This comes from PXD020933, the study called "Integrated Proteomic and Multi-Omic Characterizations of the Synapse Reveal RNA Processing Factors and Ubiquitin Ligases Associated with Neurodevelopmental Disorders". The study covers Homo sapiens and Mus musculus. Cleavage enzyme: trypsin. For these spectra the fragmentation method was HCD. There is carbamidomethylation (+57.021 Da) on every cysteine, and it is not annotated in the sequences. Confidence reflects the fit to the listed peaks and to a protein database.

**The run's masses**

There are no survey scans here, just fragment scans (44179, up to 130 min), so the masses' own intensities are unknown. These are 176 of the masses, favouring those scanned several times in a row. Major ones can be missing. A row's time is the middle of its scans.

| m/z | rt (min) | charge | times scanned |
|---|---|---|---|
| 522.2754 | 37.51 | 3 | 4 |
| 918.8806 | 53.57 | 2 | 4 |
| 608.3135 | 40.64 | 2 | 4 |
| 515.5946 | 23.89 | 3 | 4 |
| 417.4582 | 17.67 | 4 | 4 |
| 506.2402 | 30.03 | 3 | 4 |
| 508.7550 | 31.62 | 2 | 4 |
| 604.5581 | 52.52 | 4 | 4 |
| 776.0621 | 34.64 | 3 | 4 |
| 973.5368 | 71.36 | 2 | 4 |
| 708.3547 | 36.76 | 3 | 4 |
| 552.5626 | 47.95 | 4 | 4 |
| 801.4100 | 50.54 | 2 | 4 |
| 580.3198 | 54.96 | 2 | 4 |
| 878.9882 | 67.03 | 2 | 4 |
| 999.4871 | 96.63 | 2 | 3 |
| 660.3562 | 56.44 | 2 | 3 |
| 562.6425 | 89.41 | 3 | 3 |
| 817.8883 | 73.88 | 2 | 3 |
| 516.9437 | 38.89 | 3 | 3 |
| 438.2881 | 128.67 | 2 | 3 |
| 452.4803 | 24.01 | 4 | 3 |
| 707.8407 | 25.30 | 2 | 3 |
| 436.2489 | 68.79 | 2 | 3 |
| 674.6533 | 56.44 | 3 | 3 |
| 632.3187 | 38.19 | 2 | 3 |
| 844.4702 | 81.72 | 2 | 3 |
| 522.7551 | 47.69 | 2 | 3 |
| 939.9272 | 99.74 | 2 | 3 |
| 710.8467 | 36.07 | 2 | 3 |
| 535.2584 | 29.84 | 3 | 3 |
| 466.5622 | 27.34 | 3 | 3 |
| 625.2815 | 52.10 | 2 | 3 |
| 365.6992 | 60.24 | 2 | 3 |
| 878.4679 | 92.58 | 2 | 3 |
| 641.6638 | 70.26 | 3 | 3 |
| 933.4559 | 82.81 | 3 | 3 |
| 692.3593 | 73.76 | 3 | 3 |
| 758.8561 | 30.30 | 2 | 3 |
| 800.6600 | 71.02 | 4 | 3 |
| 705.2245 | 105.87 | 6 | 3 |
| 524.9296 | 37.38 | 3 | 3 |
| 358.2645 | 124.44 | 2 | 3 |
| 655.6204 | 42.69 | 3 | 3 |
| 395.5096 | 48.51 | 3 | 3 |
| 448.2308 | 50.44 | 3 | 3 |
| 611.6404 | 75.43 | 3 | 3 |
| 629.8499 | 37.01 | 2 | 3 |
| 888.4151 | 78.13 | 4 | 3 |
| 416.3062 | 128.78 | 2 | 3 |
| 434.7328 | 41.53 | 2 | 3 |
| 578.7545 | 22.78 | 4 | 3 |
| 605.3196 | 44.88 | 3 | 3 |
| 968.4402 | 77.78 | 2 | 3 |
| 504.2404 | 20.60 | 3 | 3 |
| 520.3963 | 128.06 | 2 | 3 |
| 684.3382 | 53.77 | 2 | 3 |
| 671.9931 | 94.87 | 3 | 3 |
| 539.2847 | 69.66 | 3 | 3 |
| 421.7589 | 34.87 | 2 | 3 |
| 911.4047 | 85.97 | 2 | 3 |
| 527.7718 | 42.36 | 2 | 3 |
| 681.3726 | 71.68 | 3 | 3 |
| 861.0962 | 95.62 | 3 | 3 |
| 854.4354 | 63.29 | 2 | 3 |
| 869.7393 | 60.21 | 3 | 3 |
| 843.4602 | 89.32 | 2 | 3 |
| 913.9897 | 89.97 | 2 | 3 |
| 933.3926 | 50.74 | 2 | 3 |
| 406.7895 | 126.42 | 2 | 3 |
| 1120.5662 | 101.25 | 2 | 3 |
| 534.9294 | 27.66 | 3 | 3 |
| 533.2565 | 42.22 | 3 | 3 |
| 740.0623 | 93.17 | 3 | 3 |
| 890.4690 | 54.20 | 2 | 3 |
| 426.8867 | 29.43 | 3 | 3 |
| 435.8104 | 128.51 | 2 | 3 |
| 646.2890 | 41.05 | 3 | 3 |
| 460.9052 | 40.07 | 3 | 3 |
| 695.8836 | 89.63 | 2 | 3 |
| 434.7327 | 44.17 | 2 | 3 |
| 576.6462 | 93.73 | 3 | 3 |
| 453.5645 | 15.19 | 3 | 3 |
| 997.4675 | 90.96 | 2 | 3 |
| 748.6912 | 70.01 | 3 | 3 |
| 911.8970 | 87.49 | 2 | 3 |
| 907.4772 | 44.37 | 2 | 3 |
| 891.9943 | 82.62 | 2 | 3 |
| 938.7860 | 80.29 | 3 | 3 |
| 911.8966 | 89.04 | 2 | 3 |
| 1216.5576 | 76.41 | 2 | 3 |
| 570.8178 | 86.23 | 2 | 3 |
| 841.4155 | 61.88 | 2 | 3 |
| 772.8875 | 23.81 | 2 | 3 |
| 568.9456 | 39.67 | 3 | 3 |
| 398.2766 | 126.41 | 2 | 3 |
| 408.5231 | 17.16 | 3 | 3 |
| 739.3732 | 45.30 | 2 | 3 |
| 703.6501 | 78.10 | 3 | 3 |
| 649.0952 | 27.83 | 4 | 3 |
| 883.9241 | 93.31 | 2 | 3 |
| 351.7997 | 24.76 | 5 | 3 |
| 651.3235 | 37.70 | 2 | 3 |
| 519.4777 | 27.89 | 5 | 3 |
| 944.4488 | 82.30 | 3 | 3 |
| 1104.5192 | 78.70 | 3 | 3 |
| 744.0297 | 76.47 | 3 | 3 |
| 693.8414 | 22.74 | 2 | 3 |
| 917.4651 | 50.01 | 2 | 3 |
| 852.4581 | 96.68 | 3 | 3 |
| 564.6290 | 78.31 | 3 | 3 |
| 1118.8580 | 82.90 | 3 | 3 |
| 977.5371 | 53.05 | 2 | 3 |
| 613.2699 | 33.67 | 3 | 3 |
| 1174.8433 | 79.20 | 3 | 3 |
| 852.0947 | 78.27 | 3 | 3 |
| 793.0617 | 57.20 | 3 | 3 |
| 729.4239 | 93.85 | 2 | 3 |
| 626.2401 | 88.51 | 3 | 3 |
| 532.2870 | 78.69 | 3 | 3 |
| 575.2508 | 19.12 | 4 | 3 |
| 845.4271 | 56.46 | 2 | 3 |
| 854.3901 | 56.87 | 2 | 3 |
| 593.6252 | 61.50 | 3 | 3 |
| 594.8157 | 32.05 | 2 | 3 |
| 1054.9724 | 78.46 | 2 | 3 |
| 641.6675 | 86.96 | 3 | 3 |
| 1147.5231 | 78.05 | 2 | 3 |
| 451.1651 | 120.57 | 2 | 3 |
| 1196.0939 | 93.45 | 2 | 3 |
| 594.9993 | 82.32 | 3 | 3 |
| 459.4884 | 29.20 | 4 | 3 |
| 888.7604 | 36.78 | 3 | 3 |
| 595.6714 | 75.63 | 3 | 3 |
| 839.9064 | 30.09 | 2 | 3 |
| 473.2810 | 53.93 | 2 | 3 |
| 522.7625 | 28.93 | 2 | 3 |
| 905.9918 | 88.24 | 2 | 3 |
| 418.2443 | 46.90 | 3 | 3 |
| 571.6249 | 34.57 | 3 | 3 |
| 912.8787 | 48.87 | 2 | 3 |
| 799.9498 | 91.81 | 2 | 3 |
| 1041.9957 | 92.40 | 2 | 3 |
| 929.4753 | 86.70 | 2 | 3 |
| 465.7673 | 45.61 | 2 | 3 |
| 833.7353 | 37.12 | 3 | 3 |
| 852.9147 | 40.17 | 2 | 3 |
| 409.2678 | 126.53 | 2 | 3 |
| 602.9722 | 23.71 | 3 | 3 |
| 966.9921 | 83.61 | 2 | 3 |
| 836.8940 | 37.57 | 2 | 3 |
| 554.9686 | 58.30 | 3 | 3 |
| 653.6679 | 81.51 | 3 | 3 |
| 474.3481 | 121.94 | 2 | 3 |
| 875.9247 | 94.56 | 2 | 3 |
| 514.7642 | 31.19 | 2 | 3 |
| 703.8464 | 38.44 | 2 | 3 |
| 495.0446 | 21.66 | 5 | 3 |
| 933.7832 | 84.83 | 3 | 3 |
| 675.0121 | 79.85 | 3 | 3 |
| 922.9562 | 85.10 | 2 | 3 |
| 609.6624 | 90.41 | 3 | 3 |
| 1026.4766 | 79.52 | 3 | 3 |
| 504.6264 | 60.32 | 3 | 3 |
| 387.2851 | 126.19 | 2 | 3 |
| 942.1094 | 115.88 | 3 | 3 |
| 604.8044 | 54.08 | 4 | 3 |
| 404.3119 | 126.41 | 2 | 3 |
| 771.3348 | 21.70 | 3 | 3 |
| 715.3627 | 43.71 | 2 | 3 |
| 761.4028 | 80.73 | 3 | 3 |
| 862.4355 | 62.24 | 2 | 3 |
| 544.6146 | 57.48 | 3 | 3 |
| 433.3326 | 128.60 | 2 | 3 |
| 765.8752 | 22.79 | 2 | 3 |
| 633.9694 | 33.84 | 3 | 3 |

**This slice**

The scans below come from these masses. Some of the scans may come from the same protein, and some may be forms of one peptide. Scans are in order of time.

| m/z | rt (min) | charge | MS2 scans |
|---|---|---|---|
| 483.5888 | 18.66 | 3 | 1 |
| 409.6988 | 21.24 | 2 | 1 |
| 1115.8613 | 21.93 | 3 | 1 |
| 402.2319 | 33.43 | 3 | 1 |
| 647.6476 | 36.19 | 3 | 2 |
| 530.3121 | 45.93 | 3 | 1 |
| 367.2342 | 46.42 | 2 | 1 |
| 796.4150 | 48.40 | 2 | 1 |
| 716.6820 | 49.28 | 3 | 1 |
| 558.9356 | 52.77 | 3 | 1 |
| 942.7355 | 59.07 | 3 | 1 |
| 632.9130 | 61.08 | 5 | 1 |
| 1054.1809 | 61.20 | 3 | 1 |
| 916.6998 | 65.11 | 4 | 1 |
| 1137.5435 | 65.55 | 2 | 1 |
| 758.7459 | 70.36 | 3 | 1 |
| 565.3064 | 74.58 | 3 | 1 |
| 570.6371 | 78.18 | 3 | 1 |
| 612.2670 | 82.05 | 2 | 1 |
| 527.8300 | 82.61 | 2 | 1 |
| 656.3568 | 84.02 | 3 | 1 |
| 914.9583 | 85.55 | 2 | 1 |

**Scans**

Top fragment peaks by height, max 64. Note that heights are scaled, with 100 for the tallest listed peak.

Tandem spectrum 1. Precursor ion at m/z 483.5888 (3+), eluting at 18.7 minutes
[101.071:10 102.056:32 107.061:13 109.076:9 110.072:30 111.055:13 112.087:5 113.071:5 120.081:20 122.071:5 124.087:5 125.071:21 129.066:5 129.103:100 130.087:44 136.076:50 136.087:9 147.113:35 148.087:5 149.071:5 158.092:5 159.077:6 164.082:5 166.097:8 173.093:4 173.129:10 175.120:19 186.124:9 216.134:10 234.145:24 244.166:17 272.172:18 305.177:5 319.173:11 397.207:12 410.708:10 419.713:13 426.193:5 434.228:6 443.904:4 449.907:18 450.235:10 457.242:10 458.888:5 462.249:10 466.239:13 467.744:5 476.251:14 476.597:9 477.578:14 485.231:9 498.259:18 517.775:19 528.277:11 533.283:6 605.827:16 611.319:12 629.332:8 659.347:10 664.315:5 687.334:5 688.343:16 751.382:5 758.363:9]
Labelled peaks: [(102.056, "imm E"), (110.072, "imm H"), (111.055, "b2-H2O^2+"), (112.087, "imm R-NH3"), (129.103, "y1-H2O"), (130.087, "y1-NH3"), (136.076, "imm Y"), (147.113, "y1"), (216.134, "y2-H2O"), (234.145, "y2"), (319.173, "b5^2+"), (397.207, "y3"), (410.708, "b7-H2O^2+"), (419.713, "b7^2+"), (449.907, "y11^3+"), (467.744, "b8-NH3^2+"), (476.251, "b8^2+"), (477.578, "parent-H2O^3+"), (498.259, "y4"), (517.775, "b9-H2O^2+"), (605.827, "y10^2+"), (751.382, "b6")]
Best match: THRIENSLTYSK
Estimated probability: 0.99
Other possibilities: nothing close
From: ELMO domain-containing protein 2 (ELMOD2, Q8IZ81)

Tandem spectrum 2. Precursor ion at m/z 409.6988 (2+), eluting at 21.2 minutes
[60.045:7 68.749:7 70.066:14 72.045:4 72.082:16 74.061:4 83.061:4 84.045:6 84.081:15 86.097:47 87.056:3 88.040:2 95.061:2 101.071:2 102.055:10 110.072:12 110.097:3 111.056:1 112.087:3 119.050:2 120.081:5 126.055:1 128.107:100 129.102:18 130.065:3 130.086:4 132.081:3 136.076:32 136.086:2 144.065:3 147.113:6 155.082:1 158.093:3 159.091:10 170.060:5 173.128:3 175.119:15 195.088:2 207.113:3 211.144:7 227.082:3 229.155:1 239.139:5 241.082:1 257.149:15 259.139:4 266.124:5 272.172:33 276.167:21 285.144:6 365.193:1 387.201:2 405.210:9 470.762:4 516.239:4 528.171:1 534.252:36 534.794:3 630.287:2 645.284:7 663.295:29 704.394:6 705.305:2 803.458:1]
Labelled peaks: [(60.045, "imm S"), (84.045, "imm E-H2O"), (84.081, "imm K-NH3"), (86.097, "imm L/I"), (87.056, "imm N"), (102.055, "imm E"), (128.107, "a1"), (129.102, "y1-H2O"), (130.086, "y1-NH3"), (147.113, "y1"), (257.149, "a2"), (285.144, "b2"), (387.201, "y4-H2O"), (405.210, "y4"), (516.239, "y5-H2O"), (534.252, "y5"), (645.284, "y6-H2O"), (663.295, "y6")]
Best match: [+42.0106]-IEESGNK
Estimated probability: 0.99
Other possibilities: nothing close
From: Protein ITPRID2 (ITPRID2, P28290) (or a close relative)

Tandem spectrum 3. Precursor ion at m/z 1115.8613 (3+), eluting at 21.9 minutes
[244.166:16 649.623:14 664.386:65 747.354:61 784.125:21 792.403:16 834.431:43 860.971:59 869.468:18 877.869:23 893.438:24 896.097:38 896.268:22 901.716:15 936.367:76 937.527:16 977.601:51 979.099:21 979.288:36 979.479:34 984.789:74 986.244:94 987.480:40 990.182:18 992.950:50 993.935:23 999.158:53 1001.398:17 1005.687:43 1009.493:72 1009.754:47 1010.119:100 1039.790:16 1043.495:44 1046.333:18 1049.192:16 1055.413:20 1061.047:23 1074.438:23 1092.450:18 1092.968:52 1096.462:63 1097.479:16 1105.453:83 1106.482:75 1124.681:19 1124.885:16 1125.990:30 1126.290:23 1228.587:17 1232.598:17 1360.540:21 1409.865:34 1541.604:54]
Labelled peaks: none made
Best match: unassigned

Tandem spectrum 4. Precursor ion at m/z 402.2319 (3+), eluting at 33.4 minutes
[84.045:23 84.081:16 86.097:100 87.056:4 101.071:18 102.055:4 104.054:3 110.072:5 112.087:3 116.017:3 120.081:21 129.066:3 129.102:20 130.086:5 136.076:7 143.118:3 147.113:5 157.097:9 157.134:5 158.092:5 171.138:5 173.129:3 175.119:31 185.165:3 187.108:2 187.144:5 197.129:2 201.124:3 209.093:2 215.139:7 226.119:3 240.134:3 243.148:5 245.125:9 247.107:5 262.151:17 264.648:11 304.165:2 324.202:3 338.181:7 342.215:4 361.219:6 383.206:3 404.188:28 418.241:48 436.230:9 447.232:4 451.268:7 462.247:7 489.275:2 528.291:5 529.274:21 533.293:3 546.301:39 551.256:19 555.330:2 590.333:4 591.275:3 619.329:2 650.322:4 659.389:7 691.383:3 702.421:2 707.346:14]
Labelled peaks: [(84.045, "imm Q-NH3"), (84.081, "imm K-NH3"), (86.097, "imm L/I"), (87.056, "a1"), (101.071, "imm Q"), (112.087, "imm R-NH3"), (120.081, "imm F"), (129.102, "GV-CO internal"), (157.097, "GV internal"), (158.092, "y1-NH3"), (175.119, "y1"), (187.108, "VS internal"), (226.119, "b2-NH3"), (243.148, "b2"), (245.125, "y2-NH3"), (262.151, "y2"), (264.648, "b5-H2O^2+"), (304.165, "VFG internal"), (324.202, "b3-H2O"), (342.215, "b3"), (361.219, "y3"), (418.241, "y4"), (489.275, "b4"), (528.291, "b5-H2O"), (529.274, "b5-NH3"), (546.301, "b5"), (659.389, "b6")]
Best match: NKVFGLQGVSR
Estimated probability: 0.99
Other possibilities: nothing close
From: Dihydropyrimidinase-related protein 1 (CRMP1, Q14194)

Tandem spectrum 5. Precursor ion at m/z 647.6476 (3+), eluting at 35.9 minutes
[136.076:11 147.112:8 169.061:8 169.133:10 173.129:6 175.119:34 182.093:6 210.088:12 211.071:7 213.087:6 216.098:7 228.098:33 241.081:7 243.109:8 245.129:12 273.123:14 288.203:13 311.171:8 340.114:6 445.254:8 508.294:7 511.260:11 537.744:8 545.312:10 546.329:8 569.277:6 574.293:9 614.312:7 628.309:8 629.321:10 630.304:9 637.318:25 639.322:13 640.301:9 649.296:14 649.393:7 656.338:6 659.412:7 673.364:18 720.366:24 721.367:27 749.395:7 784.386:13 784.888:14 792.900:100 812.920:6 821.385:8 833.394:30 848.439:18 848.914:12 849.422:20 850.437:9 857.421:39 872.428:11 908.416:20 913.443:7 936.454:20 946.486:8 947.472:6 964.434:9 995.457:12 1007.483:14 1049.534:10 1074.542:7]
Labelled peaks: [(175.119, "y1"), (216.098, "b3^2+"), (913.443, "b9")]
Best match: RNCLPGASGSGPELDSAPR
Estimated probability: 0.60
Other possibilities: nothing close
From: Cadherin EGF LAG seven-pass G-type receptor 3 (CELSR3, Q9NYQ7), if the peptide is right

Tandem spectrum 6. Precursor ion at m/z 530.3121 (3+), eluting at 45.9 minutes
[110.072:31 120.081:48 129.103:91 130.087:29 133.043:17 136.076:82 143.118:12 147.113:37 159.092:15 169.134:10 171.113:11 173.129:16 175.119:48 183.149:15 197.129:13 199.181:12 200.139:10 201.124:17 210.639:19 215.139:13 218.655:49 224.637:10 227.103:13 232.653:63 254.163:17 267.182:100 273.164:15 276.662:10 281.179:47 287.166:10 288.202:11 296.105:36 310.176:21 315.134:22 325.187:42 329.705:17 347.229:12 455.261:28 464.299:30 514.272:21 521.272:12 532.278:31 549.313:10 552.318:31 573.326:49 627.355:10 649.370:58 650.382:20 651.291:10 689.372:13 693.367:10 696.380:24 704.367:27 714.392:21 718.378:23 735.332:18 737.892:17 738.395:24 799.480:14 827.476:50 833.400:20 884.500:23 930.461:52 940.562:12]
Labelled peaks: [(129.103, "y1-H2O"), (130.087, "y1-NH3"), (147.113, "y1"), (276.662, "y6^2+"), (325.187, "y7^2+"), (455.261, "y5"), (514.272, "b6"), (552.318, "y6"), (627.355, "b7"), (649.370, "y7"), (696.380, "b8-H2O"), (714.392, "b8"), (799.480, "a9"), (827.476, "b9"), (940.562, "b10")]
Best match: TAR[+14.0157]GGGLSLLPPPPGGK
Estimated probability: 0.80
Other possibilities: nothing close
From: Adaptin ear-binding coat-associated protein 1 (NECAP1, Q8NC96), if the peptide is right

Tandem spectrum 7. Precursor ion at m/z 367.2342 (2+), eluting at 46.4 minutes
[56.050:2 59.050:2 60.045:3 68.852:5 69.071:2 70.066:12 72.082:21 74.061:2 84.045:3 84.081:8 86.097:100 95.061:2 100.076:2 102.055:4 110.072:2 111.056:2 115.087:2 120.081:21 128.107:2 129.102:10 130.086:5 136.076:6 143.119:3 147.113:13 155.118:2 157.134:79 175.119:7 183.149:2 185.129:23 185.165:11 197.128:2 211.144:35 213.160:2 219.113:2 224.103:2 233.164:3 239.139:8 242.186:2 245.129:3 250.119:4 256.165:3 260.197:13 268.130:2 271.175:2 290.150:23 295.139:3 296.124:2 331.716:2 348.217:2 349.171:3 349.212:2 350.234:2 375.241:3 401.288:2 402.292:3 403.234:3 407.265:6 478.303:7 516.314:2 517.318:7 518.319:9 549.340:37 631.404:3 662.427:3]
Labelled peaks: [(84.081, "imm K-NH3"), (86.097, "imm L/I"), (120.081, "imm F"), (129.102, "y1-H2O"), (130.086, "y1-NH3"), (147.113, "y1"), (157.134, "a2"), (185.129, "b2"), (219.113, "AF internal"), (242.186, "y2-H2O"), (256.165, "b3"), (260.197, "y2"), (290.150, "AAF internal"), (331.716, "y6^2+"), (403.234, "LAAF internal"), (407.265, "y3"), (478.303, "y4"), (549.340, "y5"), (662.427, "y6")]
Best match: ALAAFLK
Estimated probability: 0.99
Other possibilities: nothing close
From: Small ribosomal subunit protein eS19 (RPS19, P39019)

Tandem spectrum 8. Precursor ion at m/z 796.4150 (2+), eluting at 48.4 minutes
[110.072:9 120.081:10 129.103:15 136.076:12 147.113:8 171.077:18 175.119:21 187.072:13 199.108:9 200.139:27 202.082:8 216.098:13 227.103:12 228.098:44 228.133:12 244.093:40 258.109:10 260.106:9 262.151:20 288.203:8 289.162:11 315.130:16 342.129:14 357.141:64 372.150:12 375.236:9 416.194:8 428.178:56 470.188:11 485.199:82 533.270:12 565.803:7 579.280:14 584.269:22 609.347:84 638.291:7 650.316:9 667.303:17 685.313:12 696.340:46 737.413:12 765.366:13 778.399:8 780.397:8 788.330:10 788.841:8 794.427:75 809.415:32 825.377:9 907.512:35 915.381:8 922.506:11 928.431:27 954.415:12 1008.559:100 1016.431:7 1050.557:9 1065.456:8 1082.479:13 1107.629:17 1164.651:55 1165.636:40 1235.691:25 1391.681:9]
Labelled peaks: [(110.072, "imm H"), (171.077, "b2"), (175.119, "y1"), (187.072, "GE internal"), (228.098, "b3"), (228.133, "AGV internal"), (244.093, "GGE internal"), (258.109, "GEA internal"), (262.151, "y2"), (315.130, "GGEA internal"), (357.141, "b4"), (375.236, "y3"), (428.178, "b5"), (485.199, "b6"), (584.269, "b7"), (609.347, "y5"), (667.303, "b8-H2O"), (685.313, "b8"), (737.413, "y6"), (780.397, "b9-H2O"), (794.427, "y7"), (907.512, "y8"), (1008.559, "y9"), (1107.629, "y10"), (1164.651, "y11"), (1235.691, "y12")]
Best match: [+42.0106]-AGGEAGVTLGQPHLSR
Estimated probability: 0.99
Other possibilities: nothing close
From: Eukaryotic translation initiation factor 2 subunit 3 (EIF2S3, P41091) (or a close relative)
Likely co-fragmented peptide: SNPEDQILYQTER, charge 2, m/z 796.88; its peaks: b2 202.082, y4 533.270, y6 809.415, y7 922.506, y8 1050.557, y11 1391.681

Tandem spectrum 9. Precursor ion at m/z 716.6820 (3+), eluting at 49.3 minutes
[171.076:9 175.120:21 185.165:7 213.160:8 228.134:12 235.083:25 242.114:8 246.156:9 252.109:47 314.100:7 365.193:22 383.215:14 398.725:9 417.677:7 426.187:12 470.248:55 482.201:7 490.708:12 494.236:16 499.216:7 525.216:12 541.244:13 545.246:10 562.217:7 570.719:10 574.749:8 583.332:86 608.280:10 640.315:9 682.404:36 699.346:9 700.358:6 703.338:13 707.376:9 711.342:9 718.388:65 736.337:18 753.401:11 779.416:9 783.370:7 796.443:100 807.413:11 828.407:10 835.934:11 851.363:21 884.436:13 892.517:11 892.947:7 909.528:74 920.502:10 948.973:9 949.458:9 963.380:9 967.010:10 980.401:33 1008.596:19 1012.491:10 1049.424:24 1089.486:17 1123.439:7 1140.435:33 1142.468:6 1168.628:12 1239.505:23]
Labelled peaks: [(175.120, "y1"), (185.165, "VL-CO internal"), (213.160, "VL internal"), (228.134, "LN internal"), (235.083, "b2-NH3"), (246.156, "y2"), (252.109, "b2"), (365.193, "b3"), (383.215, "y3"), (398.725, "y7^2+"), (417.677, "b7-NH3^2+"), (426.187, "b7^2+"), (470.248, "y4"), (490.708, "b8^2+"), (494.236, "b4"), (570.719, "b9^2+"), (583.332, "y5"), (608.280, "b5"), (682.404, "y6"), (736.337, "b6"), (779.416, "y7-NH3"), (796.443, "y7"), (851.363, "b7"), (909.528, "y8"), (948.973, "y16^2+"), (963.380, "b8-NH3"), (980.401, "b8"), (1008.596, "y9"), (1140.435, "b9"), (1168.628, "y10"), (1239.505, "b10")]
Best match: NHIENQDECVLNVISHAR
Estimated probability: 0.99
Other possibilities: nothing close
From: Large ribosomal subunit protein mL37 (MRPL37, Q9BZE1)

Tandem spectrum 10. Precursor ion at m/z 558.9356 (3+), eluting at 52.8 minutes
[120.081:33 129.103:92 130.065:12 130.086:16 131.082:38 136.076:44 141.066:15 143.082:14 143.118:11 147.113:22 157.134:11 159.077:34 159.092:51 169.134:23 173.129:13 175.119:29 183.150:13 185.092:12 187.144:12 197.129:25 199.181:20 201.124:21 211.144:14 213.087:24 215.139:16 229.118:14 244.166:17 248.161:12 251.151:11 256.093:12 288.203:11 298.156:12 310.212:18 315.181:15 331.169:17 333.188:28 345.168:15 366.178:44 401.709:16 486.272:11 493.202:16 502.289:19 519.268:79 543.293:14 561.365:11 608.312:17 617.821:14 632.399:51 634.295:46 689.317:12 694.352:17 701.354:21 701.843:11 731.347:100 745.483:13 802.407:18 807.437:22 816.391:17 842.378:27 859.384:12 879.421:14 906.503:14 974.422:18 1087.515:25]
Labelled peaks: [(131.082, "a2"), (141.066, "b2-H2O"), (159.077, "b2"), (159.092, "imm W"), (175.119, "y1"), (185.092, "PD-CO internal"), (201.124, "LD-CO internal"), (213.087, "PD internal"), (229.118, "LD internal"), (256.093, "b3-H2O"), (315.181, "y3-H2O"), (333.188, "y3"), (366.178, "y6^2+"), (519.268, "y4"), (543.293, "DWKL internal"), (608.312, "y10^2+"), (634.295, "y5"), (731.347, "y6"), (816.391, "b7"), (842.378, "y7-NH3"), (1087.515, "y9")]
Best match: ASDWKLDQPDWTGR
Estimated probability: 0.99
Other possibilities: nothing close
From: Adaptin ear-binding coat-associated protein 1 (NECAP1, Q8NC96)

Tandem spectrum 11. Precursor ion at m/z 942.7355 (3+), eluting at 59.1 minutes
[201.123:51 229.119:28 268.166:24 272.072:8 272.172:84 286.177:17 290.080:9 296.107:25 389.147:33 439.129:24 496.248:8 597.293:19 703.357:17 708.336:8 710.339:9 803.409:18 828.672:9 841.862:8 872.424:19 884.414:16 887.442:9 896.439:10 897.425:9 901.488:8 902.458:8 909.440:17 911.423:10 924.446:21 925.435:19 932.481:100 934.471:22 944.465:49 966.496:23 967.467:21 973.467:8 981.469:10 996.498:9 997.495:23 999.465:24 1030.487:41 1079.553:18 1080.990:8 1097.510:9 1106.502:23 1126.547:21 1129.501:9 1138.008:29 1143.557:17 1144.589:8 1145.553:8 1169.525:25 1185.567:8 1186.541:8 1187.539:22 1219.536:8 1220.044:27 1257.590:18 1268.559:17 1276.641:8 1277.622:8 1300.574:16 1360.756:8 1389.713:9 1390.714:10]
Labelled peaks: [(201.123, "a2"), (229.119, "b2"), (389.147, "b3"), (439.129, "CYD internal"), (496.248, "y4"), (597.293, "y5"), (708.336, "y6-NH3"), (872.424, "y7"), (884.414, "y16^2+"), (966.496, "y9-CH4SO"), (973.467, "y8"), (1030.487, "y9"), (1126.547, "y10-NH3"), (1129.501, "y20-NH3^2+"), (1138.008, "y20^2+"), (1143.557, "y10"), (1187.539, "y21-CH4SO^2+"), (1219.536, "y21^2+")]
Best match: VECYDYDNDGSHDLIGTFQTTM[+15.9949]TK
Estimated probability: 0.90
Other possibilities: nothing close
From: Copine-3 (CPNE3, O75131)

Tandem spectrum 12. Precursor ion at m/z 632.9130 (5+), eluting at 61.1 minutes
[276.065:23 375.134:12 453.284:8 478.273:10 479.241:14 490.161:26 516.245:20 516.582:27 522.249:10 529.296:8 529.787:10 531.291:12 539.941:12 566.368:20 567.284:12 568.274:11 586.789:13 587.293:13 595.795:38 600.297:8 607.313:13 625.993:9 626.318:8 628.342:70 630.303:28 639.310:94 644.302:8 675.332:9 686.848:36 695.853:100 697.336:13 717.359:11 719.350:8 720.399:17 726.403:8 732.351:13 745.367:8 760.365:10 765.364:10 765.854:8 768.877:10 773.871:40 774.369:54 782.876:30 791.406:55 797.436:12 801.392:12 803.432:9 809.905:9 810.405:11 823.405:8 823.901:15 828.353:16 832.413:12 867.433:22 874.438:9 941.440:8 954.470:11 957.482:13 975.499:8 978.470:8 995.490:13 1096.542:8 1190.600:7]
Labelled peaks: [(276.065, "b2"), (375.134, "b3"), (490.161, "b4"), (522.249, "b13^3+"), (675.332, "b11^2+"), (732.351, "b12^2+"), (773.871, "b13-H2O^2+"), (774.369, "b13-NH3^2+"), (782.876, "b13^2+"), (823.405, "b14-H2O^2+"), (823.901, "b14-NH3^2+"), (832.413, "b14^2+")]
Best match: CDVDIRKDLYANTVLSGGTTMYPDIADR at M+1
Estimated probability: 0.55
Other possibilities: nothing close
From: Cytoskeletal beta-actin (Actb, O89054, Mus musculus), if the peptide is right

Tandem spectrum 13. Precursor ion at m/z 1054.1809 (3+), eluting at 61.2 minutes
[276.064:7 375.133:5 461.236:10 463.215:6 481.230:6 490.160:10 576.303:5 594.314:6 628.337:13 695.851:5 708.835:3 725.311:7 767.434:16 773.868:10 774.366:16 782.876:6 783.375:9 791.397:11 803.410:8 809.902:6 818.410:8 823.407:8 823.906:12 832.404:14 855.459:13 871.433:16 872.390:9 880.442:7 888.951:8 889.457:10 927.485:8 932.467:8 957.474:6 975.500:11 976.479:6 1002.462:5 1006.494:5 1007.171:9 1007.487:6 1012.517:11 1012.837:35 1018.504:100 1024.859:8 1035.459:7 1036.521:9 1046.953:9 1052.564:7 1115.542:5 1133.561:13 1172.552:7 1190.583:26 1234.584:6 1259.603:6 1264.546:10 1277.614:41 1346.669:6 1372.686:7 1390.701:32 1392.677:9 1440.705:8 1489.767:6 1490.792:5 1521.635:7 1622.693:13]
Labelled peaks: [(276.064, "b2"), (375.133, "b3"), (463.215, "DLYA internal"), (490.160, "b4"), (773.868, "b13-H2O^2+"), (774.366, "b13-NH3^2+"), (782.876, "b13^2+"), (783.375, "b13^2+ 13C"), (823.407, "b14-H2O^2+"), (823.906, "b14-H2O^2+ 13C"), (832.404, "b14^2+"), (880.442, "b15-NH3^2+"), (888.951, "b15^2+"), (889.457, "b15^2+ 13C"), (932.467, "b16^2+"), (1002.462, "b8"), (1115.542, "b9"), (1277.614, "b23-NH3^2+")]
Best match: CDVDIRKDLYANTVLSGGTTMYPDIADR at M+1
Estimated probability: 0.85
Other possibilities: nothing close
From: Cytoskeletal beta-actin (Actb, O89054, Mus musculus)

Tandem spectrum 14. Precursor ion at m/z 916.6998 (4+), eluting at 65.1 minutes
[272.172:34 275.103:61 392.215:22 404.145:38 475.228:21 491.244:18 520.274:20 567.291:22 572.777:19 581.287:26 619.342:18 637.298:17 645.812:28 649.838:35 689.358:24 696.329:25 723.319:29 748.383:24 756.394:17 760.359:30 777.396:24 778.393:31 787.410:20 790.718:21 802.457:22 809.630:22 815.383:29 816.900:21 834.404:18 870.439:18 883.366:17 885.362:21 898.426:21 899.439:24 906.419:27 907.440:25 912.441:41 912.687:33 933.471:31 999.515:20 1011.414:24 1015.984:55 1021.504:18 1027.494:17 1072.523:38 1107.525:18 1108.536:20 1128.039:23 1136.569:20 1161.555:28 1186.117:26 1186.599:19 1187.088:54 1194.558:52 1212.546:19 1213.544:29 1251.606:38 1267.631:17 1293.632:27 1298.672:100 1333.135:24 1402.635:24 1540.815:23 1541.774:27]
Labelled peaks: none made
Best match: no confident match

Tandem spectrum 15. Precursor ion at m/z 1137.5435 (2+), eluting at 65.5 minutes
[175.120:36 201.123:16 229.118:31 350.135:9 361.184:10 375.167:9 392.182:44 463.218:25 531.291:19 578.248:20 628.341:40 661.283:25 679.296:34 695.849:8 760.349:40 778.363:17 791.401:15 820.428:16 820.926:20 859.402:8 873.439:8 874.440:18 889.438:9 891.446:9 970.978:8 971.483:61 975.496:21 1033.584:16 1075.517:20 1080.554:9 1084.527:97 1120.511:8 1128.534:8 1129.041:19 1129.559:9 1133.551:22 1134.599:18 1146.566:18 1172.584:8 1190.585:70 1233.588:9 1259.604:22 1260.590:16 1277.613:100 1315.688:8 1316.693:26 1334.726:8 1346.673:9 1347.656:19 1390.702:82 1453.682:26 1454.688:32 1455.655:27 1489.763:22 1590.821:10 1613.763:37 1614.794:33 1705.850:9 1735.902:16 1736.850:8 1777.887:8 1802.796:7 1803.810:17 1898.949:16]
Labelled peaks: [(175.120, "y1"), (201.123, "a2"), (229.118, "b2"), (350.135, "YAN[+0.9840] internal"), (361.184, "y3"), (392.182, "b3"), (463.218, "b4"), (578.248, "b5"), (661.283, "b6-H2O"), (679.296, "b6"), (760.349, "b7-H2O"), (778.363, "b7"), (873.439, "b8-H2O"), (891.446, "b8"), (1128.534, "parent-H2O^2+"), (1129.041, "parent-H2O^2+ 13C")]
Best match: DLYAN[+0.9840]TVLSGGTTMYPDIADR
Estimated probability: 0.85
Other possibilities: nothing close
From: Cytoskeletal beta-actin (Actb, O89054, Mus musculus)

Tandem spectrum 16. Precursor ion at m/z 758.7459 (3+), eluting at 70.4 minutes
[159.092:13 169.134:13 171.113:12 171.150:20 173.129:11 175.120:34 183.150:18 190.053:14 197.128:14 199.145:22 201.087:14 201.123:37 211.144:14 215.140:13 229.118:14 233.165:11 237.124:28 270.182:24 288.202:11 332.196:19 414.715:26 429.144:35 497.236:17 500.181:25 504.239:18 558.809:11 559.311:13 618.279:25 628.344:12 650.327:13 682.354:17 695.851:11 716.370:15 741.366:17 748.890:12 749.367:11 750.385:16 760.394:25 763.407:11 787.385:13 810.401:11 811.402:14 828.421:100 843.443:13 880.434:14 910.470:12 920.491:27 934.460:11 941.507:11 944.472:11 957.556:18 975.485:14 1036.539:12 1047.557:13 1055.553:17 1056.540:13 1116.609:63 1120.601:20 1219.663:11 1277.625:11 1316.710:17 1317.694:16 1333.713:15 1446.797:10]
Labelled peaks: [(332.196, "y3"), (414.715, "y8^2+"), (497.236, "PINGN[+0.9840] internal"), (504.239, "y5"), (618.279, "y6"), (811.402, "y8-NH3"), (828.421, "y8"), (941.507, "y9"), (957.556, "b9"), (1055.553, "y10"), (1120.601, "b10"), (1219.663, "b11"), (1316.710, "b12-NH3"), (1317.694, "y12"), (1333.713, "b12"), (1446.797, "b13")]
Best match: LKAFLASPEYVNLPINGN[+0.9840]GKQ
Estimated probability: 0.85
Other possibilities: nothing close
From: Glutathione S-transferase P (GSTP1, P09211)

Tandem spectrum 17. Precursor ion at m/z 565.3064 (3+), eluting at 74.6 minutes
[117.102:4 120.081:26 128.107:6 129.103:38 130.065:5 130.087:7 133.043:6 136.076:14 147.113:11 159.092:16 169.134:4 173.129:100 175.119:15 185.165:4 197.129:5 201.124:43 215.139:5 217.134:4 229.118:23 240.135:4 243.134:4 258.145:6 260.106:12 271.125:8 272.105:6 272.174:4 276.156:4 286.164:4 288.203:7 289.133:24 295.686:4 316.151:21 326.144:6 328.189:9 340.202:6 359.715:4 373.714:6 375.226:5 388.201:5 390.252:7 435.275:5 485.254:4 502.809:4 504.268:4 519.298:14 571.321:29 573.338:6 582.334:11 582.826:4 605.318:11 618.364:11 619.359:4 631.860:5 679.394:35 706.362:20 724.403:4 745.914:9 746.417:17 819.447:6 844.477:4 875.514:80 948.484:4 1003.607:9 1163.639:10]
Labelled peaks: [(129.103, "y1-H2O"), (130.087, "y1-NH3"), (147.113, "y1"), (258.145, "y2-H2O"), (276.156, "y2"), (373.714, "b6^2+"), (375.226, "y3"), (390.252, "b3"), (504.268, "y4"), (519.298, "b4"), (605.318, "y5"), (618.364, "b5"), (706.362, "y6"), (746.417, "b6"), (819.447, "y7"), (948.484, "y8")]
Best match: [+26.0157]-LLHEVQELTTEVEK
Estimated probability: 0.85
Other possibilities: nothing close
From: Dynactin subunit 2 (DCTN2, Q13561)

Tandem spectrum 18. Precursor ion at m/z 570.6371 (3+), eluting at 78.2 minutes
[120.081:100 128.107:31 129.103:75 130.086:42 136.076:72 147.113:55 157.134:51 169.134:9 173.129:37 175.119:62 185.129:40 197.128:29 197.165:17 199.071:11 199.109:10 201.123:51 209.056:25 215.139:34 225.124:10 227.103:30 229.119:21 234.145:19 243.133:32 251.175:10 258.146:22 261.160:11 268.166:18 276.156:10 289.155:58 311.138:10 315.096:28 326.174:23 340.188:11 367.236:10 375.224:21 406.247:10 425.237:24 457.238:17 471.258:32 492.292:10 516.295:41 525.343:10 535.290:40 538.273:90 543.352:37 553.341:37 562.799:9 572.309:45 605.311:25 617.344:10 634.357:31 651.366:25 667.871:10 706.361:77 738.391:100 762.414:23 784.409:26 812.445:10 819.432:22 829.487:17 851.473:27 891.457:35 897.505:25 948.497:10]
Compared with scan 17, this peptide measures about 15.99 Da heavier. Recurring here: scan 17's y1, y2, y3, y5, y6 and y8. Moved by the same mass: scan 17's b3 to 406.247, b4 to 535.290, b5 to 634.357, b6 to 762.414.
Labelled peaks: [(128.107, "a1"), (129.103, "y1-H2O"), (130.086, "y1-NH3"), (147.113, "y1"), (251.175, "b2-H2O"), (258.146, "y2-H2O"), (276.156, "y2"), (375.224, "y3"), (406.247, "b3"), (535.290, "b4"), (605.311, "y5"), (634.357, "b5"), (706.361, "y6"), (762.414, "b6"), (891.457, "b7"), (948.497, "y8")]
Best match: [+42.0106]-LLHEVQELTTEVEK
Estimated probability: 0.80
Other possibilities: nothing close
From: Dynactin subunit 2 (DCTN2, Q13561), if the peptide is right

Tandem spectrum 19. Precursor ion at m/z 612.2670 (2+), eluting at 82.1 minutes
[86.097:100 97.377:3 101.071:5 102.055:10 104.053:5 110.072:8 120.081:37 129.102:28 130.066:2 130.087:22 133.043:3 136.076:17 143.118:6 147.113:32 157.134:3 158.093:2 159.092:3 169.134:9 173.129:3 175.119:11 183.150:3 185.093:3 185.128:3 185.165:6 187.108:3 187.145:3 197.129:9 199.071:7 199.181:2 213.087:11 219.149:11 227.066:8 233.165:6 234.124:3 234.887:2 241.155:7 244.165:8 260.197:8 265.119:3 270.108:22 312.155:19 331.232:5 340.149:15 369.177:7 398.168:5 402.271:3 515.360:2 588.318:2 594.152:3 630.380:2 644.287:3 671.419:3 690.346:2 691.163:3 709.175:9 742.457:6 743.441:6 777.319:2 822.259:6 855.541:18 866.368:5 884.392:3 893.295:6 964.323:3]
Labelled peaks: [(86.097, "imm L/I"), (101.071, "imm Q"), (102.055, "imm E"), (104.053, "imm M"), (120.081, "imm F"), (129.102, "y1-H2O"), (130.087, "y1-NH3"), (147.113, "y1"), (157.134, "AL-CO internal"), (185.128, "AL internal"), (199.071, "a2"), (227.066, "b2"), (260.197, "y2"), (331.232, "y3"), (893.295, "b7"), (964.323, "b8")]
Best match: [-17.0265]-QDFEDQM[+15.9949]ALK
Estimated probability: 0.90
Other possibilities: nothing close
From: Meiosis-specific nuclear structural protein 1 (Mns1, Q61884, Mus musculus)

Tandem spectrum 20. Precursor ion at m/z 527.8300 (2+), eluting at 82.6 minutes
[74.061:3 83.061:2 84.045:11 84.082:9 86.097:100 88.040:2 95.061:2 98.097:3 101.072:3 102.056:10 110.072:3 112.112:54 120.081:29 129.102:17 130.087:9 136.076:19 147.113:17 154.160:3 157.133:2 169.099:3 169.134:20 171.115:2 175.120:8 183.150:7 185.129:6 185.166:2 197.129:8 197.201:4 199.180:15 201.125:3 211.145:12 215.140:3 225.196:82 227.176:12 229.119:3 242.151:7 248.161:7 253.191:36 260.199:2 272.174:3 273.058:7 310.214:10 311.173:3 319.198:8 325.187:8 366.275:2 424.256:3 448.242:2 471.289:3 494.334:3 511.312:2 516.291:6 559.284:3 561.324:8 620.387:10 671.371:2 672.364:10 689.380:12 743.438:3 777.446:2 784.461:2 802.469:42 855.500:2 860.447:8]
Labelled peaks: [(74.061, "imm T"), (84.045, "imm E-H2O"), (84.082, "imm K-NH3"), (86.097, "imm L/I"), (101.072, "imm Q"), (102.056, "imm E"), (112.112, "a1"), (129.102, "y1-H2O"), (130.087, "y1-NH3"), (147.113, "y1"), (199.180, "LL-CO internal"), (225.196, "a2"), (227.176, "LL internal"), (242.151, "LQ internal"), (248.161, "y2"), (253.191, "b2"), (319.198, "y3"), (366.275, "b3"), (448.242, "y4"), (494.334, "b4"), (561.324, "y5"), (671.371, "y6-H2O"), (672.364, "y6-NH3"), (689.380, "y6"), (784.461, "y7-H2O"), (802.469, "y7")]
Best match: [+26.0157]-LLLQLEATK
Estimated probability: 0.65
Other possibilities: nothing close
From: Dynactin subunit 2 (DCTN2, Q13561), if the peptide is right

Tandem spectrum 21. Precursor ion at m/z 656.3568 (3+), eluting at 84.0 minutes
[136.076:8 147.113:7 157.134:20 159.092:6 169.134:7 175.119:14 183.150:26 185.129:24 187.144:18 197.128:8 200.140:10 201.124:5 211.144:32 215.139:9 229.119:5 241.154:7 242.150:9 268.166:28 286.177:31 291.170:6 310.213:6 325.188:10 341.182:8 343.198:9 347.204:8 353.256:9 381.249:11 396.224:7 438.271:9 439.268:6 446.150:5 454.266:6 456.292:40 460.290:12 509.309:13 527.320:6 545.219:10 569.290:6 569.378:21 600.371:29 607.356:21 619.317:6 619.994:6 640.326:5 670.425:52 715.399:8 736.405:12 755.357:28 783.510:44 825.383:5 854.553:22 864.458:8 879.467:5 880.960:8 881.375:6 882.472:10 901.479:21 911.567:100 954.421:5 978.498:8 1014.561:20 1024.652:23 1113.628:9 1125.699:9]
Labelled peaks: [(147.113, "y1"), (159.092, "imm W"), (183.150, "a2"), (211.144, "b2"), (310.213, "b3"), (341.182, "PDK internal"), (454.266, "b5"), (569.290, "b6"), (600.371, "y5"), (640.326, "b7"), (715.399, "y6"), (755.357, "b8"), (901.479, "y7"), (1014.561, "y8"), (1113.628, "y9")]
Best match: [+26.0157]-IAVGSDADVVIWDPDKLK
Estimated probability: 0.85
Other possibilities: nothing close
From: Dihydropyrimidinase-related protein 1 (CRMP1, Q14194)

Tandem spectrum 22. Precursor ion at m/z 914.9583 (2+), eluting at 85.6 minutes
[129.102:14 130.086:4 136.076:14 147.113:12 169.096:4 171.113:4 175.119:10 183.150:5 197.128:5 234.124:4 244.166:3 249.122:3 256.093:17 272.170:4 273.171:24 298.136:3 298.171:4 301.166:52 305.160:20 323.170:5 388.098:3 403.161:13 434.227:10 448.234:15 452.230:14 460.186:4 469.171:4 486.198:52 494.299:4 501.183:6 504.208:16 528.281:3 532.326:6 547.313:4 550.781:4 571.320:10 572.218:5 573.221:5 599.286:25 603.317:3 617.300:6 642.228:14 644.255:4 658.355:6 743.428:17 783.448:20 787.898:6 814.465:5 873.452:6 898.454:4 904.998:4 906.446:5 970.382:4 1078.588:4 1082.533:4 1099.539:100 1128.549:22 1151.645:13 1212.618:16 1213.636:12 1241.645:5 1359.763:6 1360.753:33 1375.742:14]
Labelled peaks: [(175.119, "y1"), (256.093, "b2"), (403.161, "b3"), (486.198, "b4-H2O"), (504.208, "b4"), (528.281, "y4-H2O"), (599.286, "b5-H2O"), (603.317, "y5"), (617.300, "b5"), (873.452, "y8"), (906.446, "parent-NH3^2+"), (1099.539, "y10"), (1212.618, "y11")]
Best match: [+26.0157]-DNFTLIPEGVNGIEER
Estimated probability: 0.90
Other possibilities: nothing close
From: Dihydropyrimidinase-related protein 1 (CRMP1, Q14194) (or a close relative)

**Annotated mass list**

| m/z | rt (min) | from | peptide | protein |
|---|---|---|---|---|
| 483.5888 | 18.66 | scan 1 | THRIENSLTYSK | ELMOD2 |
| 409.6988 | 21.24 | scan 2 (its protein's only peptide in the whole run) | [+42.0106]-IEESGNK | ITPRID2 (or a close relative) (rests on one peptide) |
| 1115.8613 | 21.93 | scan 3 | no label | - |
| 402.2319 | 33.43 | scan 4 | NKVFGLQGVSR | CRMP1 |
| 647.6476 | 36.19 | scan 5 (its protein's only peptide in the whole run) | RNCLPGASGSGPELDSAPR (uncertain) | CELSR3, if the peptide is right (rests on one peptide) |
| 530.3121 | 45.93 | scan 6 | TAR[+14.0157]GGGLSLLPPPPGGK (uncertain) | NECAP1, if the peptide is right |
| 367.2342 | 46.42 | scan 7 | ALAAFLK | RPS19 |
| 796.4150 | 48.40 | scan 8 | [+42.0106]-AGGEAGVTLGQPHLSR | EIF2S3 (or a close relative) |
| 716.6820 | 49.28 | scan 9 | NHIENQDECVLNVISHAR | MRPL37 |
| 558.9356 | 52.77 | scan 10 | ASDWKLDQPDWTGR | NECAP1 |
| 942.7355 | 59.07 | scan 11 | VECYDYDNDGSHDLIGTFQTTM[+15.9949]TK | CPNE3 |
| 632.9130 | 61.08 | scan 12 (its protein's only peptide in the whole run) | CDVDIRKDLYANTVLSGGTTMYPDIADR at M+1 (uncertain) | Actb, if the peptide is right (rests on one peptide) |
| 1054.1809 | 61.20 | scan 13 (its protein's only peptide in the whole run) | CDVDIRKDLYANTVLSGGTTMYPDIADR at M+1 | Actb (rests on one peptide) |
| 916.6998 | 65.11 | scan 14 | no label | - |
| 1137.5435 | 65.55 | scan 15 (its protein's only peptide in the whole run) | DLYAN[+0.9840]TVLSGGTTMYPDIADR | Actb (rests on one peptide) |
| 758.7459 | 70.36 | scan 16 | LKAFLASPEYVNLPINGN[+0.9840]GKQ | GSTP1 |
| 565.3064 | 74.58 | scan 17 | [+26.0157]-LLHEVQELTTEVEK | DCTN2 |
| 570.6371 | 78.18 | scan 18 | [+42.0106]-LLHEVQELTTEVEK (uncertain) | DCTN2, if the peptide is right |
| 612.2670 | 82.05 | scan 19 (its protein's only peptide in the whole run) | [-17.0265]-QDFEDQM[+15.9949]ALK | Mns1 (rests on one peptide) |
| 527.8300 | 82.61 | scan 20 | [+26.0157]-LLLQLEATK (uncertain) | DCTN2, if the peptide is right |
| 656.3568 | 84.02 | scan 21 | [+26.0157]-IAVGSDADVVIWDPDKLK | CRMP1 |
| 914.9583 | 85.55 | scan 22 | [+26.0157]-DNFTLIPEGVNGIEER | CRMP1 (or a close relative) |

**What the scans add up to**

- Scans 4, 21 and 22: 3 peptides of Dihydropyrimidinase-related protein 1 (CRMP1, Q14194). These scans cover residues 346-361, 401-418 and 486-496 of its 572 residues. 1 of the peptides could also come from a close relative.
- Scans 13 and 15: 2 peptides of Cytoskeletal beta-actin (Actb, O89054, Mus musculus). These scans cover residues 94-121 of its 136 residues. Scan 12 may belong here too.